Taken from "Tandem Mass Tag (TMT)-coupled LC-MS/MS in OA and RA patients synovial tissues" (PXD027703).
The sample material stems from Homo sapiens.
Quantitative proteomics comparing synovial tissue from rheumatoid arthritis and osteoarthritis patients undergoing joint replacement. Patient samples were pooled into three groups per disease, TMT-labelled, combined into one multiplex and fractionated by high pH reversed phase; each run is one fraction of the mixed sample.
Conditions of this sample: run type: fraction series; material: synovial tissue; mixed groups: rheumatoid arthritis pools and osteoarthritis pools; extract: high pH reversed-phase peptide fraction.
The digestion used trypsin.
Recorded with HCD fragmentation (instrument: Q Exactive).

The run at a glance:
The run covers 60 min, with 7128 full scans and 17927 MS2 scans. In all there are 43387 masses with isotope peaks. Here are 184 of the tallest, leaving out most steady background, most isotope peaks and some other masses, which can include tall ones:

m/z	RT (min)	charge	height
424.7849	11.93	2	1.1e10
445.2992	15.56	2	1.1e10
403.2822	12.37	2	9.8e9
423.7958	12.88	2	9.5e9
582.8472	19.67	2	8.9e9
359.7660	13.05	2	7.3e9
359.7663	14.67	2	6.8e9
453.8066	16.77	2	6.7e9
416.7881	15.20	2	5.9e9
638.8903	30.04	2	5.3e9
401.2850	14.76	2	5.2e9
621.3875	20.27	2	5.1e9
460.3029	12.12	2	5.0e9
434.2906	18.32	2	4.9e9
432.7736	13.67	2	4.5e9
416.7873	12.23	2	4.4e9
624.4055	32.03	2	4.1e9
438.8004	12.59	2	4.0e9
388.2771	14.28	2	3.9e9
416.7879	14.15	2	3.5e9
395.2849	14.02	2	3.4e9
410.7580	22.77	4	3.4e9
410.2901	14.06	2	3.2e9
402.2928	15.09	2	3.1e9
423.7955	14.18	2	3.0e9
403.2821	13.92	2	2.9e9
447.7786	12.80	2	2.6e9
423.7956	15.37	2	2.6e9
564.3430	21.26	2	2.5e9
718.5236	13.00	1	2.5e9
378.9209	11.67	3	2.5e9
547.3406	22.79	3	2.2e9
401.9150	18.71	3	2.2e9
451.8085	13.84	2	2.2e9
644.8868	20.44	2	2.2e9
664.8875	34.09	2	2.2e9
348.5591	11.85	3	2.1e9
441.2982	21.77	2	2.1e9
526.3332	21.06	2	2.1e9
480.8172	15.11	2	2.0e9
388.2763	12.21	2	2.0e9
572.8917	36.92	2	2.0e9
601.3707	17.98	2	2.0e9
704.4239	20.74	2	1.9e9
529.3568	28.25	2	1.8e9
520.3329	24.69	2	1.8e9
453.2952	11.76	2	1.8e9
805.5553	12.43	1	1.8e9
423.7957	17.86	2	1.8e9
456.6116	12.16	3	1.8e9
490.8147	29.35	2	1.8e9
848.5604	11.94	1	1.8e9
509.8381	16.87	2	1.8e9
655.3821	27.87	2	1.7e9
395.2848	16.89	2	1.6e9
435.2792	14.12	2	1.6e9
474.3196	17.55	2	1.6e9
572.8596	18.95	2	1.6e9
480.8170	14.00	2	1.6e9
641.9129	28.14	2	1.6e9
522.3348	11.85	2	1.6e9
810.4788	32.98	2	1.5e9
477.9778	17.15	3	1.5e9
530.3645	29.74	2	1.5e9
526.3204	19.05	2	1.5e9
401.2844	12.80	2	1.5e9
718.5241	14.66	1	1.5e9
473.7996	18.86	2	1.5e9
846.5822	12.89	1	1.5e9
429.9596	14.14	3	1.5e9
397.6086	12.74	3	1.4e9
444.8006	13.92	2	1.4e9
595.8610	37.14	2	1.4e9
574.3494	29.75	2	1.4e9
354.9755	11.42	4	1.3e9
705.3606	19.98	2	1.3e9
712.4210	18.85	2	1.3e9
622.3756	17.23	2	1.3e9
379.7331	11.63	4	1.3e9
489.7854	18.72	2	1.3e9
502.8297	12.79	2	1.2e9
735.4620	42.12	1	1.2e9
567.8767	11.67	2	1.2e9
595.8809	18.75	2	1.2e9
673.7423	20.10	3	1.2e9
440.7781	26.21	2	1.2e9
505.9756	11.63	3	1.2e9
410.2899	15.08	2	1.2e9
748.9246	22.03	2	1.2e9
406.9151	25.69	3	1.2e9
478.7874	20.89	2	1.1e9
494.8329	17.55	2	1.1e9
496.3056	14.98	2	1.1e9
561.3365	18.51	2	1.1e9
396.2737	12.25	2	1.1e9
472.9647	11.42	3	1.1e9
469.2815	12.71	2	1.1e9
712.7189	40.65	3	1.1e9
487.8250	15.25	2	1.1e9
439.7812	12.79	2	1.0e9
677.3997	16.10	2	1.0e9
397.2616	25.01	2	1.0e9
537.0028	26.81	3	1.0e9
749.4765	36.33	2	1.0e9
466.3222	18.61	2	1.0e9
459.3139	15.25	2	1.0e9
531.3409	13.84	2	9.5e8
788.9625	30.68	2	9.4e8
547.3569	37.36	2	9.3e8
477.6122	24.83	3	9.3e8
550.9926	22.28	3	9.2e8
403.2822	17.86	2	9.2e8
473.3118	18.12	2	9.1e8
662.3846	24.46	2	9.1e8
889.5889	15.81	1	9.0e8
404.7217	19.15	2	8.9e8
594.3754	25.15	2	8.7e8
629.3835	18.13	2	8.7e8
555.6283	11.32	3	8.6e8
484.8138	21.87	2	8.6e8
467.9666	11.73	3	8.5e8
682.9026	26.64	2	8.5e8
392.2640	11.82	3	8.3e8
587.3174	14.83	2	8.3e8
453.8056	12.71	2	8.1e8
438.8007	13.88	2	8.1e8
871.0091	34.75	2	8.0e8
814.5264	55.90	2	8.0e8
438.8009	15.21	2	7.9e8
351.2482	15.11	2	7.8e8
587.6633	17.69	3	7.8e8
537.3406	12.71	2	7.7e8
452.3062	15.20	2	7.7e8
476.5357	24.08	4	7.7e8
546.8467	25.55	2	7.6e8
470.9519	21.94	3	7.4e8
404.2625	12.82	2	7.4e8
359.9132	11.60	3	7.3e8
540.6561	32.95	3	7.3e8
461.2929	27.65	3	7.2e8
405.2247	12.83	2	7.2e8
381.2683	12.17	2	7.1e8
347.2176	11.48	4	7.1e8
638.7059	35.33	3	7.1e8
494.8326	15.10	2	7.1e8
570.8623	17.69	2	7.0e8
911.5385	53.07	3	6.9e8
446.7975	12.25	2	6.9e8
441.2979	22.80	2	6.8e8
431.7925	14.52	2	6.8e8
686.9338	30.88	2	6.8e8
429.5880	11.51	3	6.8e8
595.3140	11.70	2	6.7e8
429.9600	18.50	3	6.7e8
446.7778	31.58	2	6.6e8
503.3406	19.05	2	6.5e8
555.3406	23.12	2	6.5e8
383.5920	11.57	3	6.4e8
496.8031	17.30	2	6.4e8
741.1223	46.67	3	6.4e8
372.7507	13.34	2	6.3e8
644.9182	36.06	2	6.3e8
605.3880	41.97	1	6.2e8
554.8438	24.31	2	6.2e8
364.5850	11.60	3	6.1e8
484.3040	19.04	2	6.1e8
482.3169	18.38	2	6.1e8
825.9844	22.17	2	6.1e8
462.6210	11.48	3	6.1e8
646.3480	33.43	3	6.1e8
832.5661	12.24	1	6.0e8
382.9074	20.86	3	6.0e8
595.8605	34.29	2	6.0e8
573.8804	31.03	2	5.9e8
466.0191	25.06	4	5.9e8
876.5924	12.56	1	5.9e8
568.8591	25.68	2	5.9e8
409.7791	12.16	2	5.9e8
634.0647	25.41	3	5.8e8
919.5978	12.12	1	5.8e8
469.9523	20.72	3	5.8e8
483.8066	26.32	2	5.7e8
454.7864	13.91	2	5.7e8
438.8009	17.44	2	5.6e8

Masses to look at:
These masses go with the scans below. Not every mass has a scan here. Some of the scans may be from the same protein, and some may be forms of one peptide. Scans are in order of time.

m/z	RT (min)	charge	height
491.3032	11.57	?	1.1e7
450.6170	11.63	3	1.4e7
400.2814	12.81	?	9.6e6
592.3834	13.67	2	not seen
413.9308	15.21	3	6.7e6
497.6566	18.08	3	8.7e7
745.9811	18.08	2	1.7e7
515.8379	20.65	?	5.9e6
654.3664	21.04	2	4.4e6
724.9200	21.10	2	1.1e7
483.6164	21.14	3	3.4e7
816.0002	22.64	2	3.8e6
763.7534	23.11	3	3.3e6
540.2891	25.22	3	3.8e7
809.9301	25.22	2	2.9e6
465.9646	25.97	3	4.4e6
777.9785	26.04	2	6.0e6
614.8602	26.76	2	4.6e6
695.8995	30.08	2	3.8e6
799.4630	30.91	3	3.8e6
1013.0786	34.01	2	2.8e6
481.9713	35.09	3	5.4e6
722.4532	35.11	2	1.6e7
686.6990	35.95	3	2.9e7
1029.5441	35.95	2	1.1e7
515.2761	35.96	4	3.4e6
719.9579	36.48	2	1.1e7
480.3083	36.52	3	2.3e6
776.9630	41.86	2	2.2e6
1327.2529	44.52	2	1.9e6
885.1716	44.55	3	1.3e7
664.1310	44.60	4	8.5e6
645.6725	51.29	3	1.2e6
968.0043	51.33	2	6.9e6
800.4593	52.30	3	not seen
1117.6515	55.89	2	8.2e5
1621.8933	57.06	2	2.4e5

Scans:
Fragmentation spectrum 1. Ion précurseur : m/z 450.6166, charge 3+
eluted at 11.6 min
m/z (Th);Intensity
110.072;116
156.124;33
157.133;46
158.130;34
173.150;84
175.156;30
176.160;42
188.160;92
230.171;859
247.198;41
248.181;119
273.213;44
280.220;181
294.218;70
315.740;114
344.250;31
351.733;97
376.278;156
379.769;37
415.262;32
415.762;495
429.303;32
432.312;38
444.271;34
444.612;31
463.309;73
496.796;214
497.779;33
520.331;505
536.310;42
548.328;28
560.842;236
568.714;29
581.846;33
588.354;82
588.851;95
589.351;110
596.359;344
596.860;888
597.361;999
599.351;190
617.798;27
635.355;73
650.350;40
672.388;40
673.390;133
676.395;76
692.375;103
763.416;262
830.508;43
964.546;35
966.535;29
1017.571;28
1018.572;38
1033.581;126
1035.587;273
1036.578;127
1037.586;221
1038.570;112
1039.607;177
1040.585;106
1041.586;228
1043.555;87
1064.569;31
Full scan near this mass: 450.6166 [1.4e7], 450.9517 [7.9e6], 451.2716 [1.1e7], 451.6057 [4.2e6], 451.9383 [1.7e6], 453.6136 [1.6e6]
Fragment ions:
y1 +K(tmt)	376.278
y2 +S	463.309
y3 +G	520.331
y4 +D	635.355
y5 +G	692.375
y6 +A	763.416
b1^2+ +(tmt)-K(tmt)	294.218
b4 +AGD	830.508
b4^2+	415.762
b5^2+ +G	444.271
precursor-H2O^3+	444.612
intact tag	230.171
Likeliest peptide: (tmt)-K(tmt)AGDGSK(tmt)
Conf.: 99%
Protein: F-actin-capping protein subunit beta (CAPZB, P47756)

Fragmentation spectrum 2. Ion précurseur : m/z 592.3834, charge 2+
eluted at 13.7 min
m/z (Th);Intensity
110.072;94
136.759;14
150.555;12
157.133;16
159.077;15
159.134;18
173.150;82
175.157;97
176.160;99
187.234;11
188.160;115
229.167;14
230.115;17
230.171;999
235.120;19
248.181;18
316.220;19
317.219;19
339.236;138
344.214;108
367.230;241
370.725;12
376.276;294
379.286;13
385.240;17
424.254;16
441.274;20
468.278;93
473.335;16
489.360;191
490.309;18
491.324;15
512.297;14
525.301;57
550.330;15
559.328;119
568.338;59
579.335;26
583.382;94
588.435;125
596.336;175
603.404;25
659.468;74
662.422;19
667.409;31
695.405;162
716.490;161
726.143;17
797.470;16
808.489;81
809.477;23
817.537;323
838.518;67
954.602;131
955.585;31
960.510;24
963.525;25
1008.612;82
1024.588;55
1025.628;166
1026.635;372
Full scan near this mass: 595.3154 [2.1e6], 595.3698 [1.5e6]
Fragment ions:
y1 +K(tmt)	376.276
y2 +L	489.360
y3 +V	588.435
y4 +A	659.468
y5 +G	716.490
y6 +T	817.537
b1 +(tmt)-H	367.230
b2 +T	468.278
b3 +G	525.301
b4 +A	596.336
b5 +V	695.405
b6 +L	808.489
a1	339.236
a4	568.338
a5	667.409
precursor-H2O^2+	583.382
internal TG	159.077
internal TGA	230.115
imm H	110.072
intact tag	230.171
Likeliest peptide: (tmt)-HTGAVLK(tmt)
Conf.: 99%
Protein: Dolichyl-diphosphooligosaccharide--protein glycosyltransferase subunit 1 (RPN1, P04843)

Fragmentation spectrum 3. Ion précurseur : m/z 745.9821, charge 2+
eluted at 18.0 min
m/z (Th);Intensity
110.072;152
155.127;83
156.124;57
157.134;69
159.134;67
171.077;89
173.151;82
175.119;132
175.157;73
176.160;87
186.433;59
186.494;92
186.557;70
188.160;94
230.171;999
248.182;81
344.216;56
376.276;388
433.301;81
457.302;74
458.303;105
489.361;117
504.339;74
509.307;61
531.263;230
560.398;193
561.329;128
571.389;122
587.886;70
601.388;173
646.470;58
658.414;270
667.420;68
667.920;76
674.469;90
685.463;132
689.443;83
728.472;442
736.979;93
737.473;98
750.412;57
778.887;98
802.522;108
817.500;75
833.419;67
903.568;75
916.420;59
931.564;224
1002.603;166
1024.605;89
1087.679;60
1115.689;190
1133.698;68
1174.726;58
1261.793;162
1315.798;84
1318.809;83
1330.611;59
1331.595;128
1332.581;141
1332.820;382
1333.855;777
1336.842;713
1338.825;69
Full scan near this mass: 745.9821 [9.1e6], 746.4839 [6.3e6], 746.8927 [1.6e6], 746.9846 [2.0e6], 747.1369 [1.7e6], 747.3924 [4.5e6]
Fragment ions:
y1 +K(tmt)	376.276
y2 +L	489.361
y3 +A	560.398
y4 +E	689.443
y5 +Q	817.500
y6^2+ +K(tmt)	587.886
b2 +(tmt)-SK(tmt)	674.469
b3 +Q	802.522
b4 +E	931.564
b5 +A	1002.603
b6 +L	1115.689
a2	646.470
a4	903.568
precursor-H2O^2+	736.979
precursor-NH3^2+	737.473
intact tag	230.171
Likeliest peptide: (tmt)-SK(tmt)QEALK(tmt)
Conf.: 99%
Protein: F-actin-capping protein subunit beta (CAPZB, P47756) (or a close relative)

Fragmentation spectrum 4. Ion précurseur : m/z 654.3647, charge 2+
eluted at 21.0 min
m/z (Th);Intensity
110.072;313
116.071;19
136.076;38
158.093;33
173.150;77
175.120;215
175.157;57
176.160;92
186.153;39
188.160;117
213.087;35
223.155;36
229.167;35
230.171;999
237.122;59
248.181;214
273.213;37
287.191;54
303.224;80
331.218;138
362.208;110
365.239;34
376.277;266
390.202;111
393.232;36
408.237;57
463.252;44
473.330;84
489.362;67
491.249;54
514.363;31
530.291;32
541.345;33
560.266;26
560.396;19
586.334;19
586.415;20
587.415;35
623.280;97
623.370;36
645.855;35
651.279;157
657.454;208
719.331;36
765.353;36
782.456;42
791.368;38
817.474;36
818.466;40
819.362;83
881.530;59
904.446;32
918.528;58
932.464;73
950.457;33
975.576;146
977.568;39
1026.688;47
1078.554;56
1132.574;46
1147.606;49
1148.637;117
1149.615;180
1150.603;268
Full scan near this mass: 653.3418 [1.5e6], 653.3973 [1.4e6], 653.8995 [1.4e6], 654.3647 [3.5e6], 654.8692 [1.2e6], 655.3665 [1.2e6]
Fragment ions:
y1 +K(tmt)	376.277
y2 +L	489.362
y3 +A	560.396
y4 +P	657.454
y5 +C(cam)	817.474
y6 +T	918.528
b1 +(tmt)-C(cam)	390.202
b2 +T	491.249
b3 +C(cam)	651.279
b5 +PA	819.362
b6 +L	932.464
a1	362.208
a2	463.252
a3	623.280
precursor-NH3^2+	645.855
intact tag	230.171
Likeliest peptide: (tmt)-C(cam)TC(cam)PALK(tmt)
Conf.: 99%
Protein: Chromodomain-helicase-DNA-binding protein 4 (CHD4, Q14839)

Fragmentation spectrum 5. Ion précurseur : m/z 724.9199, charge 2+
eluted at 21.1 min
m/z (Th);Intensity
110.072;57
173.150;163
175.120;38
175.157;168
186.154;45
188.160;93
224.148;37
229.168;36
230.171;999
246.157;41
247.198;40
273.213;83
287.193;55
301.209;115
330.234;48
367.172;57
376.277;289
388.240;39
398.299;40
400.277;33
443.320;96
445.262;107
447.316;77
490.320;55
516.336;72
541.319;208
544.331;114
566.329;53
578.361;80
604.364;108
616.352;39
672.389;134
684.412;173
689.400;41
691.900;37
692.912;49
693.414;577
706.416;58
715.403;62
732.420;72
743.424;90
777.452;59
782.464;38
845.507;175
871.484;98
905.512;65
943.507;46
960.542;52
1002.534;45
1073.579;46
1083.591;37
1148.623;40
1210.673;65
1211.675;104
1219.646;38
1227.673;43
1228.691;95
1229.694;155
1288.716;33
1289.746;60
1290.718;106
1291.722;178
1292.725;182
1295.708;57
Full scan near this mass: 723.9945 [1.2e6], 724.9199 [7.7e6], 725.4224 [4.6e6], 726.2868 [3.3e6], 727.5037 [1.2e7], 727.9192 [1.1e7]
Fragment ions:
y1 +K(tmt)	376.277
y2 +A	447.316
y3 +M	578.361
y4 +Q	706.416
y5 +A	777.452
y6 +Q	905.512
y9 +SGV	1148.623
b1 +(tmt)-A	301.209
b2 +S	388.240
b3 +G	445.262
b4 +V	544.331
b5 +Q	672.389
b6 +A	743.424
b7 +Q	871.484
b8 +M	1002.534
b9 +A	1073.579
a1	273.213
a4	516.336
intact tag	230.171
Likeliest peptide: (tmt)-ASGVQAQMAK(tmt)
Conf.: 99%
Protein: RNA-binding motif, single-stranded-interacting protein 1 (RBMS1, P29558) (or a close relative)

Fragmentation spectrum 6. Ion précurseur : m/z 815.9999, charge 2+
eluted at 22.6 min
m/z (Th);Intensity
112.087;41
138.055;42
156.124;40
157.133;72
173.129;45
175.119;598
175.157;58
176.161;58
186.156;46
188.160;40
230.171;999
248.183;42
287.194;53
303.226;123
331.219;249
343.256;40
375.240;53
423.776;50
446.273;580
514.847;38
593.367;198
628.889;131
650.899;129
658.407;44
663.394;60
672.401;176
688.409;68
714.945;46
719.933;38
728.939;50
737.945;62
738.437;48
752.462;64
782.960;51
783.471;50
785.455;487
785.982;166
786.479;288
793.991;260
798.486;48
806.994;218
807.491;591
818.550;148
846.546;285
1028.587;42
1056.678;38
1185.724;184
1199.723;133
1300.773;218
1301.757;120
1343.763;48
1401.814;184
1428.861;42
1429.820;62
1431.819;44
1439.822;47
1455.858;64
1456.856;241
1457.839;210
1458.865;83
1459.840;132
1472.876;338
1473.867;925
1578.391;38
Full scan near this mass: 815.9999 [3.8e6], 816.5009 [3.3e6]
Fragment ions:
y1 +R	175.119
y3 +SI	375.240
y4 +A	446.273
y6 +IE	688.409
y7 +P	785.455
y9 +GK(tmt)	1199.723
y10 +T	1300.773
y10^2+	650.899
b1 +(tmt)-T	331.219
b4 +TGK(tmt)	846.546
b6 +PI	1056.678
b7 +E	1185.724
b7^2+	593.367
b8^2+ +A	628.889
b9^2+ +S	672.401
b10 +I	1456.856
b10^2+	728.939
b9-H2O^2+	663.394
b10-H2O^2+	719.933
a1	303.226
a4	818.550
precursor-H2O^2+	806.994
precursor-NH3^2+	807.491
imm R-NH3	112.087
intact tag	230.171
Likeliest peptide: (tmt)-TTGK(tmt)PIEASIR
Conf.: 99%
Protein: Annexin A6 (ANXA6, P08133)

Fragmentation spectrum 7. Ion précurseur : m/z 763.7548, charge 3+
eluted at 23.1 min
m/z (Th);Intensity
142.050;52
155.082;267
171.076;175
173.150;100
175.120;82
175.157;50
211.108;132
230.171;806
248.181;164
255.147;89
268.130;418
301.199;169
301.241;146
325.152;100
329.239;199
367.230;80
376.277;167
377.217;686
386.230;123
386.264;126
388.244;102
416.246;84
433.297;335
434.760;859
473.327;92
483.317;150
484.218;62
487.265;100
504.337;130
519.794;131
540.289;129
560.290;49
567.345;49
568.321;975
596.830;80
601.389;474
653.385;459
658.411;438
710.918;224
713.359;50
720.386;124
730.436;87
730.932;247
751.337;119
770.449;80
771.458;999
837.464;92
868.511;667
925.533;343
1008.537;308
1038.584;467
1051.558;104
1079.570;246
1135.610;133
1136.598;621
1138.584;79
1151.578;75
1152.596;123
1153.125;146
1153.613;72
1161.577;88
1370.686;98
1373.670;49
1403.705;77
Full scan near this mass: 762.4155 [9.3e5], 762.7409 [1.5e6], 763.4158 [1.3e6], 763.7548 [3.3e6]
Fragment ions: none made
Likeliest peptide: no confident match

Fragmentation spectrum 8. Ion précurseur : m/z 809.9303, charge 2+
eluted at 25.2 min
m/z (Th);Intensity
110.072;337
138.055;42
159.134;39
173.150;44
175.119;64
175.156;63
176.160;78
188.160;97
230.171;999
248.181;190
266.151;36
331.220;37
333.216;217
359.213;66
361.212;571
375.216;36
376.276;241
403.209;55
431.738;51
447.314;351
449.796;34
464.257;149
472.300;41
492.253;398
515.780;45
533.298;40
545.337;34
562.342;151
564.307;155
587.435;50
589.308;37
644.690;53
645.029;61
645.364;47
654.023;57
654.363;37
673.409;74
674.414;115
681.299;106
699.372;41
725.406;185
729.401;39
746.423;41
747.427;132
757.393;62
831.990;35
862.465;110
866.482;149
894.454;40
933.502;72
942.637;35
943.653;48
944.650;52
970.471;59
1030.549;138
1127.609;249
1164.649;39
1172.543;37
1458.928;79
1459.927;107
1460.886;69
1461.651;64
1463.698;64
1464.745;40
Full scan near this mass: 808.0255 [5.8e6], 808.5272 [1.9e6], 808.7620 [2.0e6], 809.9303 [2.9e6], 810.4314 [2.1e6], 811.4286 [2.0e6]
Fragment ions:
y1 +K(tmt)	376.276
y2 +A	447.314
y3 +D	562.342
y4 +Y	725.406
y5 +H	862.465
y5^2+	431.738
y6 +A	933.502
y7 +P	1030.549
y7^2+	515.780
y8 +P	1127.609
y8^2+	564.307
b1 +(tmt)-M	361.212
b2 +M	492.253
b3 +P	589.308
b5 +PA	757.393
b6 +H	894.454
b8 +YD	1172.543
a1	333.216
a2	464.257
a5	729.401
internal PPA	266.151
internal PPAH	403.209
internal PPAHYD	681.299
imm H	110.072
intact tag	230.171
Likeliest peptide: (tmt)-MMPPAHYDAK(tmt)
Conf.: 99%
Protein: Annexin A6 (ANXA6, P08133)

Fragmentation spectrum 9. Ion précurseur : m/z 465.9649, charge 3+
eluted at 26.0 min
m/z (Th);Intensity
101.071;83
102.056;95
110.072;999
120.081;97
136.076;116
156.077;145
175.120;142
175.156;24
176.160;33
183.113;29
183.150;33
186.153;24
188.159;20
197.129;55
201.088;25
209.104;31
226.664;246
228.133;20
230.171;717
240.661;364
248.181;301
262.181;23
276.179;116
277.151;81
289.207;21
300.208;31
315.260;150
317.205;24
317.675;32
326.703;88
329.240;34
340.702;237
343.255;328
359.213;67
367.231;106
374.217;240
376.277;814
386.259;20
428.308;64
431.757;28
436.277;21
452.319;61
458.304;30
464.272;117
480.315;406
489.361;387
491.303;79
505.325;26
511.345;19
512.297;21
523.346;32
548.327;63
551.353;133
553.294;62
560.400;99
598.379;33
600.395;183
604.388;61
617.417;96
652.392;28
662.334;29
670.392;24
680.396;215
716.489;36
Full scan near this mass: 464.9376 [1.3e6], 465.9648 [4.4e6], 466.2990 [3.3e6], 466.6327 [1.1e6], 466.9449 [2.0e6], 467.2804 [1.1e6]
Fragment ions:
y1 +K(tmt)	376.277
y2 +L	489.361
y3 +Q	617.417
y4 +V	716.489
b1 +(tmt)-I	343.255
b2 +H	480.315
b2^2+	240.661
b3 +A	551.353
b3^2+	276.179
b4 +E	680.396
b4^2+	340.702
y3-NH3	600.395
a1	315.260
a2	452.319
internal AE	201.088
internal HA	209.104
internal VQ	228.133
imm Q	101.071
imm E	102.056
imm H	110.072
intact tag	230.171
Likeliest peptide: (tmt)-IHAEVQLK(tmt)
Conf.: 99%
Protein: WASH complex subunit 4 (WASHC4, Q2M389)

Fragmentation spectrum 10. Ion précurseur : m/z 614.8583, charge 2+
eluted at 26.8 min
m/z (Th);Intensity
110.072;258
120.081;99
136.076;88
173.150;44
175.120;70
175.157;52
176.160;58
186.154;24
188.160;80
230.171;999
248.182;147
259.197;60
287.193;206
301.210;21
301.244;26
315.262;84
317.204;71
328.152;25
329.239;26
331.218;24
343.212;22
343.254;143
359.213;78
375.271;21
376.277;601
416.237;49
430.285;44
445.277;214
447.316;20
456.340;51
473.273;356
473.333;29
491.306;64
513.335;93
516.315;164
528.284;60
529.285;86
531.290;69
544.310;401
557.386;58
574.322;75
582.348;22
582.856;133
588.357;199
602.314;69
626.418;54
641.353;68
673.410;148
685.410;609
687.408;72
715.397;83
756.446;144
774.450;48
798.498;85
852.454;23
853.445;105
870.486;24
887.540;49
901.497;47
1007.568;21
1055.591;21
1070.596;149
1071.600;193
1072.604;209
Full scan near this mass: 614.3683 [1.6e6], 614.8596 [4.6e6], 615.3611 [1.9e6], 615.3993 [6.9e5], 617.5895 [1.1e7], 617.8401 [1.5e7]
Fragment ions:
y1 +K(tmt)	376.277
y2 +D	491.306
y3 +P	588.357
y4 +P	685.410
y4^2+	343.212
y5 +A	756.446
b1 +(tmt)-G	287.193
b2 +W	473.273
b3 +A	544.310
b6 +PPD	853.445
a1	259.197
a2	445.277
a3	516.315
intact tag	230.171
Likeliest peptide: (tmt)-GWAPPDK(tmt)
Conf.: 99%
Protein: Metalloproteinase inhibitor 3 (TIMP3, P35625)

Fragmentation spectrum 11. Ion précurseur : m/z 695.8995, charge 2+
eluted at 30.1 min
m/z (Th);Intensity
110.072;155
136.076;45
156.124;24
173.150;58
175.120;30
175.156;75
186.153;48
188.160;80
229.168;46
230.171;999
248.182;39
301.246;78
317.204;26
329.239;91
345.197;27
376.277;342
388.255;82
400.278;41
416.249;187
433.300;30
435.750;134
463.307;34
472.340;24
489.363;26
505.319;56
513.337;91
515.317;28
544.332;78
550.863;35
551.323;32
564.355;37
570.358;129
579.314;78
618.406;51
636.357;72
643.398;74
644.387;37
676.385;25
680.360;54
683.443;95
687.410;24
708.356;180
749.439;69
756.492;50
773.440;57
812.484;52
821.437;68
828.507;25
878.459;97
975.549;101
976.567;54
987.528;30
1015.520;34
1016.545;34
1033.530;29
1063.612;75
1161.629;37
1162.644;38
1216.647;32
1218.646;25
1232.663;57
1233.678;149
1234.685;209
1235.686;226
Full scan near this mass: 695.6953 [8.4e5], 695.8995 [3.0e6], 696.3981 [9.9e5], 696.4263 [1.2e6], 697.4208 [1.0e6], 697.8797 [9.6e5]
Fragment ions:
y1 +K(tmt)	376.277
y2 +H	513.337
y3 +G	570.358
y4 +L	683.443
y5 +E	812.484
y6 +Y	975.549
b1 +(tmt)-W	416.249
b2 +Y	579.314
b3 +E	708.356
b4 +L	821.437
b5 +G	878.459
b6 +H	1015.520
a1	388.255
a2	551.323
a3	680.360
a6	987.528
imm H	110.072
imm Y	136.076
intact tag	230.171
Likeliest peptide: (tmt)-WYELGHK(tmt)
Conf.: 99%
Protein: Aspartyl/asparaginyl beta-hydroxylase (ASPH, Q12797)

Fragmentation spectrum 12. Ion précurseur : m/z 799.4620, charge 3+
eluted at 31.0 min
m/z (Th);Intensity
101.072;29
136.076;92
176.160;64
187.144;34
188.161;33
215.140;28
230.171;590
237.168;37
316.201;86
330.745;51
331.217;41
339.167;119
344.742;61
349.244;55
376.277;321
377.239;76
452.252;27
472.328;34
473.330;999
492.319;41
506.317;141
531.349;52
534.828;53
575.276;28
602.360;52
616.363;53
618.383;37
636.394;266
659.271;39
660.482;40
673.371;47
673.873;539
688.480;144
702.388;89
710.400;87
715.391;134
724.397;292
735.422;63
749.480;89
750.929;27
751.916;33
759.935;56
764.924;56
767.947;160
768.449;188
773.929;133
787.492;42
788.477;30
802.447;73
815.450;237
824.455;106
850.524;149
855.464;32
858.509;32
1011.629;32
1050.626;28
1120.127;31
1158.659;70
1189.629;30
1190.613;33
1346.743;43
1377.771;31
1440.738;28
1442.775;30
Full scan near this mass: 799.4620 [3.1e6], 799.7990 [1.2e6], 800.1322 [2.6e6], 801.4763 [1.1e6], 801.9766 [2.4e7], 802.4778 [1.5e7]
Fragment ions:
y1 +K(tmt)	376.277
y2 +P	473.330
y2^2+	237.168
y3 +Y	636.394
y4 +L	749.480
y5 +T	850.524
b1 +(tmt)-T	331.217
b2 +K(tmt)	688.480
b2^2+	344.742
b5 +PPE	1011.629
b5^2+	506.317
b6^2+ +G	534.828
b7^2+ +Y	616.363
b8 +D	1346.743
b8^2+	673.873
b9^2+ +T	724.397
b10^2+ +V	773.929
b11^2+ +T	824.455
y3-H2O	618.383
b9-H2O^2+	715.391
b10-H2O^2+	764.924
b11-H2O^2+	815.450
a2	660.482
internal TL-CO	187.144
internal TL	215.140
internal PPEGYD	659.271
imm Y	136.076
intact tag	230.171
Likeliest peptide: (tmt)-TK(tmt)PPEGYDTVTLYPK(tmt)
Conf.: 99%
Protein: PDZ and LIM domain protein 3 (PDLIM3, Q53GG5)

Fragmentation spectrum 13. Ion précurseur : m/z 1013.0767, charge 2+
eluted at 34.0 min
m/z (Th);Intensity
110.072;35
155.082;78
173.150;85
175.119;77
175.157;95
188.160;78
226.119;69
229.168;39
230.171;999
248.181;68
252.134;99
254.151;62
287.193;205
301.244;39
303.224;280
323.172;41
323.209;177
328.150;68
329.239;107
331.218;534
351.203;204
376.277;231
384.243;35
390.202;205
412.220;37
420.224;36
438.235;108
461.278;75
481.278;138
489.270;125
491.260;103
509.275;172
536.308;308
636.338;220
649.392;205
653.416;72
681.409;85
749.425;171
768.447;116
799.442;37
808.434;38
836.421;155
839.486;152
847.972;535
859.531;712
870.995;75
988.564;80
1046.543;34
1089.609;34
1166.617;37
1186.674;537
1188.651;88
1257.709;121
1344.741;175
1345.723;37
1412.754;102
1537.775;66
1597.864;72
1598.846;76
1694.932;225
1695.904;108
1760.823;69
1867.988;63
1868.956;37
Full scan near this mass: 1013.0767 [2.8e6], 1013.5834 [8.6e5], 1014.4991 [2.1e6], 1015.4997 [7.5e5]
Fragment ions:
y1 +K(tmt)	376.277
y2 +C(cam)	536.308
y3 +L	649.392
y5 +PL	859.531
y6 +E	988.564
y7 +T	1089.609
y8 +P	1186.674
y9 +A	1257.709
y10 +S	1344.741
y13 +PGV	1597.864
y13^2+	799.442
y14 +P	1694.932
y14^2+	847.972
b1 +(tmt)-T	331.218
b5	681.409
b6 +S	768.447
b7 +A	839.486
b10 +PTE	1166.617
a1	303.224
a5	653.416
internal PG	155.082
internal PPG	252.134
internal PGV	254.151
internal PTE	328.150
internal PPGV	351.203
internal PGVSA	412.220
internal PPGVS	438.235
internal PPGVSA	509.275
intact tag	230.171
Likeliest peptide: (tmt)-TPPGVSAPTEPLLC(cam)K(tmt)
Conf.: 99%
Protein: RNA-binding motif, single-stranded-interacting protein 1 (RBMS1, P29558)

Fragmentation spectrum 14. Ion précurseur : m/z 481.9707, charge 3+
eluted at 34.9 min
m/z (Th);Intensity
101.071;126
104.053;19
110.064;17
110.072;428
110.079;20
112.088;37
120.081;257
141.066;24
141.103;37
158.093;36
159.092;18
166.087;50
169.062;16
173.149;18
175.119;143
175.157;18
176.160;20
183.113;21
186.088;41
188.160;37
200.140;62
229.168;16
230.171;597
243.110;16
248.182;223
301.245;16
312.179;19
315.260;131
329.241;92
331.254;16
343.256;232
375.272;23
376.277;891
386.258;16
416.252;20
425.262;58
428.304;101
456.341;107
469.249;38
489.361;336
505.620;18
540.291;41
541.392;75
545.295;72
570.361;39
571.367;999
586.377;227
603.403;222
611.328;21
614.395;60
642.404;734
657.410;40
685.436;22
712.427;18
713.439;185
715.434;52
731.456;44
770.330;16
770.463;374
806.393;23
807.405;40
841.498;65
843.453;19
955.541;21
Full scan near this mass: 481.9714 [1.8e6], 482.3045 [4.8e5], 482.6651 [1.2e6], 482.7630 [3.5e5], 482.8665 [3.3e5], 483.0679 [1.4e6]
Fragment ions:
y1 +K(tmt)	376.277
y2 +L	489.361
y3 +N	603.403
y5 +GA	731.456
b1 +(tmt)-I	343.256
b2 +L	456.341
b3 +D	571.367
b4 +A	642.404
b5 +A	713.439
b6 +G	770.463
b7 +A	841.498
b8 +N	955.541
y3-NH3	586.377
y4-NH3	657.410
a1	315.260
internal AN-CO	158.093
internal AN	186.088
internal GAN	243.110
intact tag	230.171
Likeliest peptide: (tmt)-ILDAAGANLK(tmt)
Conf.: 99%
Protein: Glyoxylate reductase/hydroxypyruvate reductase (GRHPR, Q9UBQ7)

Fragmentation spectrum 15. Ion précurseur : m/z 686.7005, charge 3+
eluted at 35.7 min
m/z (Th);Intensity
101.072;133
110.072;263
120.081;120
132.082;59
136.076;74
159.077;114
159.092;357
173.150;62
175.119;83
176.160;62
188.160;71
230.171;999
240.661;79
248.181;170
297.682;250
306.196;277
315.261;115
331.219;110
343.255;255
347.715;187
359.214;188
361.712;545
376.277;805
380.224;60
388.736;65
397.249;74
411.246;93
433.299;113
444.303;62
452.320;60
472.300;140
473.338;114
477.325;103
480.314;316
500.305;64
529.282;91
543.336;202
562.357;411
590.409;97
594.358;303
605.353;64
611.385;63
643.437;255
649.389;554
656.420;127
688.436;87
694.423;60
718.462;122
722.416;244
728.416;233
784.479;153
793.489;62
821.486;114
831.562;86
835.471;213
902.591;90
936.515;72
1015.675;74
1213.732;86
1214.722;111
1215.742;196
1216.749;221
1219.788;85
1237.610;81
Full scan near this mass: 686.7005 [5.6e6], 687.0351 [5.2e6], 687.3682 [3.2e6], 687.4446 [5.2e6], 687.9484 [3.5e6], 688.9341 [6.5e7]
Fragment ions:
y1 +K(tmt)	376.277
y2 +W	562.357
y3 +S	649.389
y4 +W	835.471
y8	1237.610
b1 +(tmt)-L	343.255
b2 +H	480.314
b2^2+	240.661
b3 +N	594.358
b3^2+	297.682
b4 +Q	722.416
b4^2+	361.712
b5 +V	821.486
b5^2+	411.246
b6 +N(deam)	936.515
a1	315.261
a2	452.320
a4	694.423
a5	793.489
internal GT	159.077
imm Q	101.072
imm H	110.072
imm W	159.092
intact tag	230.171
Likeliest peptide: (tmt)-LHNQVN(deam)GTEWSWK(tmt)
Conf.: 98%
Protein: Exportin-1 (XPO1, O14980)

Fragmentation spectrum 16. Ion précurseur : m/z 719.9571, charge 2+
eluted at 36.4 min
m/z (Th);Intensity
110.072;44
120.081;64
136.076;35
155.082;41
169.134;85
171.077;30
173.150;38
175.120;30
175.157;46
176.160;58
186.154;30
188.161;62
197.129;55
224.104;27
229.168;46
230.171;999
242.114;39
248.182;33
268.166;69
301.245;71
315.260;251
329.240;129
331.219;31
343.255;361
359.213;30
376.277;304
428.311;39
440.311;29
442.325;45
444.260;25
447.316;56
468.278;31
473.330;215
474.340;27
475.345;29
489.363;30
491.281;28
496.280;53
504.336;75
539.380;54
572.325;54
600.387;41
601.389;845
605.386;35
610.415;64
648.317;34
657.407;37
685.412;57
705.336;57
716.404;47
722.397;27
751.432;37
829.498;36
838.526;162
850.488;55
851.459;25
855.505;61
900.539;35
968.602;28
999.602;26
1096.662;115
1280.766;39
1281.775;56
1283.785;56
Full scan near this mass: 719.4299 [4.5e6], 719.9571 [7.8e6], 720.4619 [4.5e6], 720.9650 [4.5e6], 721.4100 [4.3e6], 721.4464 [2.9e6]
Fragment ions:
y1 +K(tmt)	376.277
y2 +A	447.316
y3 +G	504.336
y4 +P	601.389
y6 +LD	829.498
y7 +A	900.539
y8 +V	999.602
y9 +P	1096.662
b1 +(tmt)-L	343.255
b2 +P	440.311
b3 +V	539.380
b4 +A	610.415
b6 +LD	838.526
a1	315.260
internal PG	155.082
internal PV-CO	169.134
internal PV	197.129
internal PVA	268.166
internal PVALD	496.280
intact tag	230.171
Likeliest peptide: (tmt)-LPVALDPGAK(tmt)
Conf.: 99%
Protein: Dolichyl-diphosphooligosaccharide--protein glycosyltransferase subunit 1 (RPN1, P04843)

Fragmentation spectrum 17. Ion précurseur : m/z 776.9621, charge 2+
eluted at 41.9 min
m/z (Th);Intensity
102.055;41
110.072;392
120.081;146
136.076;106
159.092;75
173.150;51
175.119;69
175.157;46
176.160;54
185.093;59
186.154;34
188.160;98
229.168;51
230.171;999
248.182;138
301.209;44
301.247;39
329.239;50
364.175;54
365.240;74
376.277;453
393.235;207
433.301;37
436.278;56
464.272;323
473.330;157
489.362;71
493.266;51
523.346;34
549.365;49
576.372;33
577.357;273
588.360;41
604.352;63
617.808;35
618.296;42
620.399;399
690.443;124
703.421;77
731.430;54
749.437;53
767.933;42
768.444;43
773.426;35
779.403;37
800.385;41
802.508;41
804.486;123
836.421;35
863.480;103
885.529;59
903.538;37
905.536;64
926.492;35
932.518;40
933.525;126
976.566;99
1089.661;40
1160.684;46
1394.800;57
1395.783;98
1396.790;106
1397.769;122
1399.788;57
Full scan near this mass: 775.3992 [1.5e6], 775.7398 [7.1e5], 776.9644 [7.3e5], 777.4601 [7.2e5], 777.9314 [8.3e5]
Fragment ions:
y1 +K(tmt)	376.277
y2 +F	523.346
y3 +P	620.399
y4 +E	749.437
y5 +N	863.480
y6 +L	976.566
y7 +I	1089.661
y8 +A	1160.684
b1 +(tmt)-Y	393.235
b2 +A	464.272
b3 +I	577.357
b4 +L	690.443
b5 +N	804.486
b6 +E	933.525
y4-H2O	731.430
a1	365.240
a2	436.278
a3	549.365
a6	905.536
precursor-NH3^2+	768.444
imm E	102.055
imm F	120.081
imm Y	136.076
intact tag	230.171
Likeliest peptide: (tmt)-YAILNEPFK(tmt)
Conf.: 99%
Protein: Chromodomain-helicase-DNA-binding protein 4 (CHD4, Q14839)

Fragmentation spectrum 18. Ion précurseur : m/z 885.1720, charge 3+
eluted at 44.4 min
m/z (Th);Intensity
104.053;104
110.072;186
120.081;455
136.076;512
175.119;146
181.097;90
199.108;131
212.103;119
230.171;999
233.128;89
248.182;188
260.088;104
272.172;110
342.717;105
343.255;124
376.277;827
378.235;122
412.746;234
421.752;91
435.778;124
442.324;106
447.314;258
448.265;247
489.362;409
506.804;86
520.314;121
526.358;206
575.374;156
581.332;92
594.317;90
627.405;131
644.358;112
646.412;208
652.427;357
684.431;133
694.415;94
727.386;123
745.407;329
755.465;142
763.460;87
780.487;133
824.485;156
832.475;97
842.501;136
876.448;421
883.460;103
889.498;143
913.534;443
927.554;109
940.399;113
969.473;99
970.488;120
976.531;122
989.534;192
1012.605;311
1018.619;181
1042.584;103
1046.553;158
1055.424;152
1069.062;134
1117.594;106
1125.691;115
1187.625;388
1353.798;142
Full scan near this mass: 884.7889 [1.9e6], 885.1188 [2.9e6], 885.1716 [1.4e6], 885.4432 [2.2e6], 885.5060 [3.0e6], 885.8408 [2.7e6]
Fragment ions:
y1 +K(tmt)	376.277
y2 +A	447.314
y3 +Q	575.374
y4 +A	646.412
y6 +GE	832.475
y7 +G	889.498
y8 +S	976.531
y10 +PN	1187.625
y10^2+	594.317
b1 +(tmt)-L	343.255
b2 +V	442.324
b4 +GQ	627.405
b5 +G	684.431
b6 +A	755.465
b7 +S	842.501
b8 +A	913.534
b9 +V	1012.605
b10 +L	1125.691
b12 +LD	1353.798
b7-H2O	824.485
intact tag	230.171
Likeliest peptide: (tmt)-LVGQGASAVLLDLPNSGGEAQAK(tmt)
Conf.: 99%
Protein: 3-hydroxyacyl-CoA dehydrogenase type-2 (HSD17B10, Q99714)

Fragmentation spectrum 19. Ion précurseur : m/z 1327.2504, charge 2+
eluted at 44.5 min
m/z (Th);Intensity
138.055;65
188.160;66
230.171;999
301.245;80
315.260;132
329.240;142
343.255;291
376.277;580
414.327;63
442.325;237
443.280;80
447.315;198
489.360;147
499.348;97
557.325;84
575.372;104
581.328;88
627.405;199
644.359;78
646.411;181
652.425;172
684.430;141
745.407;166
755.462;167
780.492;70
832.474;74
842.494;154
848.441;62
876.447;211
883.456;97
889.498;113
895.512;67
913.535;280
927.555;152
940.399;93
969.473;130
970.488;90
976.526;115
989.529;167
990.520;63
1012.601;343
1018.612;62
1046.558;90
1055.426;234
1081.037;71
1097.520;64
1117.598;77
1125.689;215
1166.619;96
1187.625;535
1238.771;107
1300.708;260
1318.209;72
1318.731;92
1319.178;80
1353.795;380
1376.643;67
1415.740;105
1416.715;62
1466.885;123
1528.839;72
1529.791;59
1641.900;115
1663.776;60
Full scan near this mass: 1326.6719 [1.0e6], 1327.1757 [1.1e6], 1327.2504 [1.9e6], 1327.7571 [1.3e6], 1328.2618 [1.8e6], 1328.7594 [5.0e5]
The same neutral mass as scan 18, at another charge and at about the same time. Shared peaks include scan 18's y1, y2, y3, y4, y6, y7, y8 and y10.
Fragment ions:
y1 +K(tmt)	376.277
y2 +A	447.315
y3 +Q	575.372
y4 +A	646.411
y6 +GE	832.474
y7 +G	889.498
y8 +S	976.526
y10 +PN	1187.625
y11 +L	1300.708
y12 +D	1415.740
y13 +L	1528.839
y14 +L	1641.900
b1 +(tmt)-L	343.255
b2 +V	442.325
b3 +G	499.348
b4 +Q	627.405
b5 +G	684.430
b6 +A	755.462
b7 +S	842.494
b8 +A	913.535
b9 +V	1012.601
b10 +L	1125.689
b11 +L	1238.771
b12 +D	1353.795
b13 +L	1466.885
a1	315.260
a2	414.327
precursor-NH3^2+	1318.731
intact tag	230.171
Likeliest peptide: (tmt)-LVGQGASAVLLDLPNSGGEAQAK(tmt)
Conf.: 99%
Protein: 3-hydroxyacyl-CoA dehydrogenase type-2 (HSD17B10, Q99714)

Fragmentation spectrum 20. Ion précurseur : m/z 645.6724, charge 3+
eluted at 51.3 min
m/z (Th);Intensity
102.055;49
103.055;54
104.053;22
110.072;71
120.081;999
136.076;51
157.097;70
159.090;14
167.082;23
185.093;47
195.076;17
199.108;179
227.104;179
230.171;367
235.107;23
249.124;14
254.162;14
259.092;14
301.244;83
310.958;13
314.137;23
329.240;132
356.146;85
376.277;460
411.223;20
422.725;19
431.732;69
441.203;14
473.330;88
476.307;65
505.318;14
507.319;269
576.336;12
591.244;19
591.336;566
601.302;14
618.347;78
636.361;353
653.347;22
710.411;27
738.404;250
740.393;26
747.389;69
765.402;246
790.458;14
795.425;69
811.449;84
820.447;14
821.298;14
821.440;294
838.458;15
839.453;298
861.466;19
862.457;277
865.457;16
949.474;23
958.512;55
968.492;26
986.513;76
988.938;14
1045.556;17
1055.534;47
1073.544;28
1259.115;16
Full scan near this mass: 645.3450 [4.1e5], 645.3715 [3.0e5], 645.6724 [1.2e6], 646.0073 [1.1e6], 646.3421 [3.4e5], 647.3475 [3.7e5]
Fragment ions:
y1 +K(tmt)	376.277
y2 +M	507.319
y2^2+	254.162
y3 +E	636.361
y4 +E	765.402
y5 +P	862.457
y5^2+	431.732
b1 +(tmt)-V	329.240
b2 +F	476.307
b3 +D	591.336
b4 +F	738.404
b5 +T	839.453
b6 +F	986.513
b7 +S	1073.544
y3-H2O	618.347
y4-H2O	747.389
y5-H2O^2+	422.725
b5-H2O	821.440
b7-H2O	1055.534
a1	301.244
a4	710.411
a7	1045.556
internal SP-CO	157.097
internal SP-H2O	167.082
internal SP	185.093
internal PE-CO	199.108
internal PE	227.104
internal FS	235.107
internal FT	249.124
internal EE	259.092
internal SPE	314.137
internal PEE	356.146
imm E	102.055
imm M	104.053
imm F	120.081
intact tag	230.171
Likeliest peptide: (tmt)-VFDFTFSPEEMK(tmt)
Conf.: 99%
Protein: Aldo-keto reductase family 1 member A1 (AKR1A1, P14550)

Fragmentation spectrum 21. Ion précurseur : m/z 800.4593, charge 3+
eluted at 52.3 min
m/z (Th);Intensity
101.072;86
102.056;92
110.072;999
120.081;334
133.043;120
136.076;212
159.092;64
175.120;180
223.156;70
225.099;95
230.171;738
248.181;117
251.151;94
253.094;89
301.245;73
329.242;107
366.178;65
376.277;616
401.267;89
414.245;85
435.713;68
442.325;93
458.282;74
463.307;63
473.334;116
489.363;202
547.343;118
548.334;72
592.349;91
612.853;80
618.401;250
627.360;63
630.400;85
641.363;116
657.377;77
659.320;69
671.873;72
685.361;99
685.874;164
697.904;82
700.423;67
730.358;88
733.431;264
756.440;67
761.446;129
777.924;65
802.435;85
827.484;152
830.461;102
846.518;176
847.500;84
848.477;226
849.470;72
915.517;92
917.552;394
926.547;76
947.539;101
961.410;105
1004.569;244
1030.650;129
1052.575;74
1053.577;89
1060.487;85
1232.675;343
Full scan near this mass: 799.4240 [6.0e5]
Fragment ions:
y1 +K(tmt)	376.277
y2 +I	489.363
y3 +E	618.401
y4 +D	733.431
y5 +L	846.518
y6 +A	917.552
y7 +L	1030.650
b1 +(tmt)-V	329.242
b2 +I	442.325
b4 +ST	630.400
b5 +M	761.446
b6 +S	848.477
b7 +V	947.539
b8 +G	1004.569
b10 +ID	1232.675
b11^2+ +H	685.361
b6-H2O	830.461
a1	301.245
internal HL-CO	223.156
internal DH-CO	225.099
internal HL	251.151
internal DH	253.094
internal IDH	366.178
imm E	102.056
imm H	110.072
intact tag	230.171
Likeliest peptide: (tmt)-VISTMSVGIDHLALDEIK(tmt)
Conf.: 99%
Protein: Glyoxylate reductase/hydroxypyruvate reductase (GRHPR, Q9UBQ7)

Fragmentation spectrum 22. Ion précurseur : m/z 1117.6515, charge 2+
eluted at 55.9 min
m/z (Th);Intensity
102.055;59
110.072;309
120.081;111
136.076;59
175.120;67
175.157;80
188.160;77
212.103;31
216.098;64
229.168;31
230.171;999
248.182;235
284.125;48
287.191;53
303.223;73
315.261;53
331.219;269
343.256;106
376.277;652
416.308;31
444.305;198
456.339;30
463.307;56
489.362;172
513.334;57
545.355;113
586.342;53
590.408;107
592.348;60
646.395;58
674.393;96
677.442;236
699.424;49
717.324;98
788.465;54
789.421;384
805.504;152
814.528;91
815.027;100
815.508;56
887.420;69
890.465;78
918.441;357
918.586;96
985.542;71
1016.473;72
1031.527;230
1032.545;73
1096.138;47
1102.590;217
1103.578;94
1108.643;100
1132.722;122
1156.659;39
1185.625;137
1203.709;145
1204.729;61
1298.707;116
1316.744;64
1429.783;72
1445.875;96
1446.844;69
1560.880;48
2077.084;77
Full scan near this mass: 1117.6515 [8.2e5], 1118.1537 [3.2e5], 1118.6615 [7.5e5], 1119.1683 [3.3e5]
Fragment ions:
y1 +K(tmt)	376.277
y2 +L	489.362
y3 +T	590.408
y4 +S	677.442
y5 +Q	805.504
y6 +L	918.586
y8 +TI	1132.722
y11 +EIA	1445.875
b1 +(tmt)-T	331.219
b2 +L	444.305
b3 +T	545.355
b4 +E	674.393
b5 +D	789.421
b8 +EIA	1102.590
b11 +TIL	1429.783
y5-NH3	788.465
b9-H2O	1185.625
b10-H2O	1298.707
a1	303.223
a2	416.308
precursor-H2O^2+	1108.643
internal QS	216.098
imm E	102.055
intact tag	230.171
Likeliest peptide: (tmt)-TLTEDEIATILQSTLK(tmt)
Conf.: 99%
Protein: Serine/threonine-protein kinase 4 (STK4, Q13043)

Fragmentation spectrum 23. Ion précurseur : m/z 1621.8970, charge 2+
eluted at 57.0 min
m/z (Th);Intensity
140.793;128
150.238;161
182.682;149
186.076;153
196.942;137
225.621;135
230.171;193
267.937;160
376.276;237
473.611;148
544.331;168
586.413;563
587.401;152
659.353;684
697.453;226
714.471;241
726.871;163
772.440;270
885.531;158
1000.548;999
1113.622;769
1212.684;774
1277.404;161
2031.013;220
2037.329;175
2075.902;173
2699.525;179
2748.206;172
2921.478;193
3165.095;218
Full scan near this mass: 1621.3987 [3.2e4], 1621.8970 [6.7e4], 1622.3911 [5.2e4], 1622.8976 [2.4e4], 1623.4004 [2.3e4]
Fragment ions:
y1 +K(tmt)	376.276
y3 +PL	586.413
y4 +Q	714.471
b3 +(tmt)-NLS	544.331
b4 +D	659.353
b5 +L	772.440
b6 +I	885.531
b7 +D	1000.548
b8 +L	1113.622
b9 +V	1212.684
y4-NH3	697.453
intact tag	230.171
Likeliest peptide: (tmt)-NLSDLIDLVPSLC(cam)EDLLSSVDQPLK(tmt) with an M+1 precursor
Conf.: 90%
Protein: F-actin-capping protein subunit beta (CAPZB, P47756)

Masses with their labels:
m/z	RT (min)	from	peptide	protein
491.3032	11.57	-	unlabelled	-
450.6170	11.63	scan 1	(tmt)-K(tmt)AGDGSK(tmt)	CAPZB
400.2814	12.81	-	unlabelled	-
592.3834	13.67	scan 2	(tmt)-HTGAVLK(tmt)	RPN1
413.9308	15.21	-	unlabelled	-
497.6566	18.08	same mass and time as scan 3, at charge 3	(tmt)-SK(tmt)QEALK(tmt)	CAPZB (or a close relative)
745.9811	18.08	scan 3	(tmt)-SK(tmt)QEALK(tmt)	CAPZB (or a close relative)
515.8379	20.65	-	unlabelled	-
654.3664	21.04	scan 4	(tmt)-C(cam)TC(cam)PALK(tmt)	CHD4
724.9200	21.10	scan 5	(tmt)-ASGVQAQMAK(tmt)	RBMS1 (or a close relative)
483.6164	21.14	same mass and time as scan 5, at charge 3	(tmt)-ASGVQAQMAK(tmt)	RBMS1 (or a close relative)
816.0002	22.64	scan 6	(tmt)-TTGK(tmt)PIEASIR	ANXA6
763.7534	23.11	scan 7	unlabelled	-
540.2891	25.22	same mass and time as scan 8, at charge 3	(tmt)-MMPPAHYDAK(tmt)	ANXA6
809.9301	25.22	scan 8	(tmt)-MMPPAHYDAK(tmt)	ANXA6
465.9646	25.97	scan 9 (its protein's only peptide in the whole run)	(tmt)-IHAEVQLK(tmt)	WASHC4 (rests on one peptide)
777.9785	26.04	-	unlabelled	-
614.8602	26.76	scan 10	(tmt)-GWAPPDK(tmt)	TIMP3
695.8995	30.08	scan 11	(tmt)-WYELGHK(tmt)	ASPH
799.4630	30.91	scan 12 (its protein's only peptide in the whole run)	(tmt)-TK(tmt)PPEGYDTVTLYPK(tmt)	PDLIM3 (rests on one peptide)
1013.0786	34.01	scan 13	(tmt)-TPPGVSAPTEPLLC(cam)K(tmt)	RBMS1
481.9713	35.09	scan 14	(tmt)-ILDAAGANLK(tmt)	GRHPR
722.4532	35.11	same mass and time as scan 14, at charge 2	(tmt)-ILDAAGANLK(tmt)	GRHPR
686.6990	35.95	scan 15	(tmt)-LHNQVN(deam)GTEWSWK(tmt)	XPO1
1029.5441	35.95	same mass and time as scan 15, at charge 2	(tmt)-LHNQVN(deam)GTEWSWK(tmt)	XPO1
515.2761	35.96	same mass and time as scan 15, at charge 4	(tmt)-LHNQVN(deam)GTEWSWK(tmt)	XPO1
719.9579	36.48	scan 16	(tmt)-LPVALDPGAK(tmt)	RPN1
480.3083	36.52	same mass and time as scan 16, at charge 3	(tmt)-LPVALDPGAK(tmt)	RPN1
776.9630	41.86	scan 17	(tmt)-YAILNEPFK(tmt)	CHD4
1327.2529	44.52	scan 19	(tmt)-LVGQGASAVLLDLPNSGGEAQAK(tmt)	HSD17B10
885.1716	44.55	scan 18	(tmt)-LVGQGASAVLLDLPNSGGEAQAK(tmt)	HSD17B10
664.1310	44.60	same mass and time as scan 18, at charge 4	(tmt)-LVGQGASAVLLDLPNSGGEAQAK(tmt)	HSD17B10
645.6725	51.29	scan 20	(tmt)-VFDFTFSPEEMK(tmt)	AKR1A1
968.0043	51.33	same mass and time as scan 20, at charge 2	(tmt)-VFDFTFSPEEMK(tmt)	AKR1A1
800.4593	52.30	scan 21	(tmt)-VISTMSVGIDHLALDEIK(tmt)	GRHPR
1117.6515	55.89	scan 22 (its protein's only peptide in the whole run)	(tmt)-TLTEDEIATILQSTLK(tmt)	STK4 (rests on one peptide)
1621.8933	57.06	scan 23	(tmt)-NLSDLIDLVPSLC(cam)EDLLSSVDQPLK(tmt) with an M+1 precursor	CAPZB

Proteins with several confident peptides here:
- Scans 1, 3 and 23: 3 peptides of F-actin-capping protein subunit beta (CAPZB, P47756). These scans cover residues 24-48, 136-142 and 253-259 of its 272 residues. 1 of the peptides could also come from a close relative.
- Scans 2 and 16: 2 peptides of Dolichyl-diphosphooligosaccharide--protein glycosyltransferase subunit 1 (RPN1, P04843). These scans cover residues 117-126 and 252-258 of its 607 residues.
- Scans 4 and 17: 2 peptides of Chromodomain-helicase-DNA-binding protein 4 (CHD4, Q14839). These scans cover residues 493-499 and 1758-1766 of its 1912 residues.
- Scans 5 and 13: 2 peptides of RNA-binding motif, single-stranded-interacting protein 1 (RBMS1, P29558). These scans cover residues 125-134 and 208-222 of its 406 residues. 1 of the peptides could also come from a close relative.
- Scans 6 and 8: 2 peptides of Annexin A6 (ANXA6, P08133). These scans cover residues 221-231 and 433-442 of its 673 residues.
- Scans 14 and 21: 2 peptides of Glyoxylate reductase/hydroxypyruvate reductase (GRHPR, Q9UBQ7). These scans cover residues 67-94 of its 328 residues.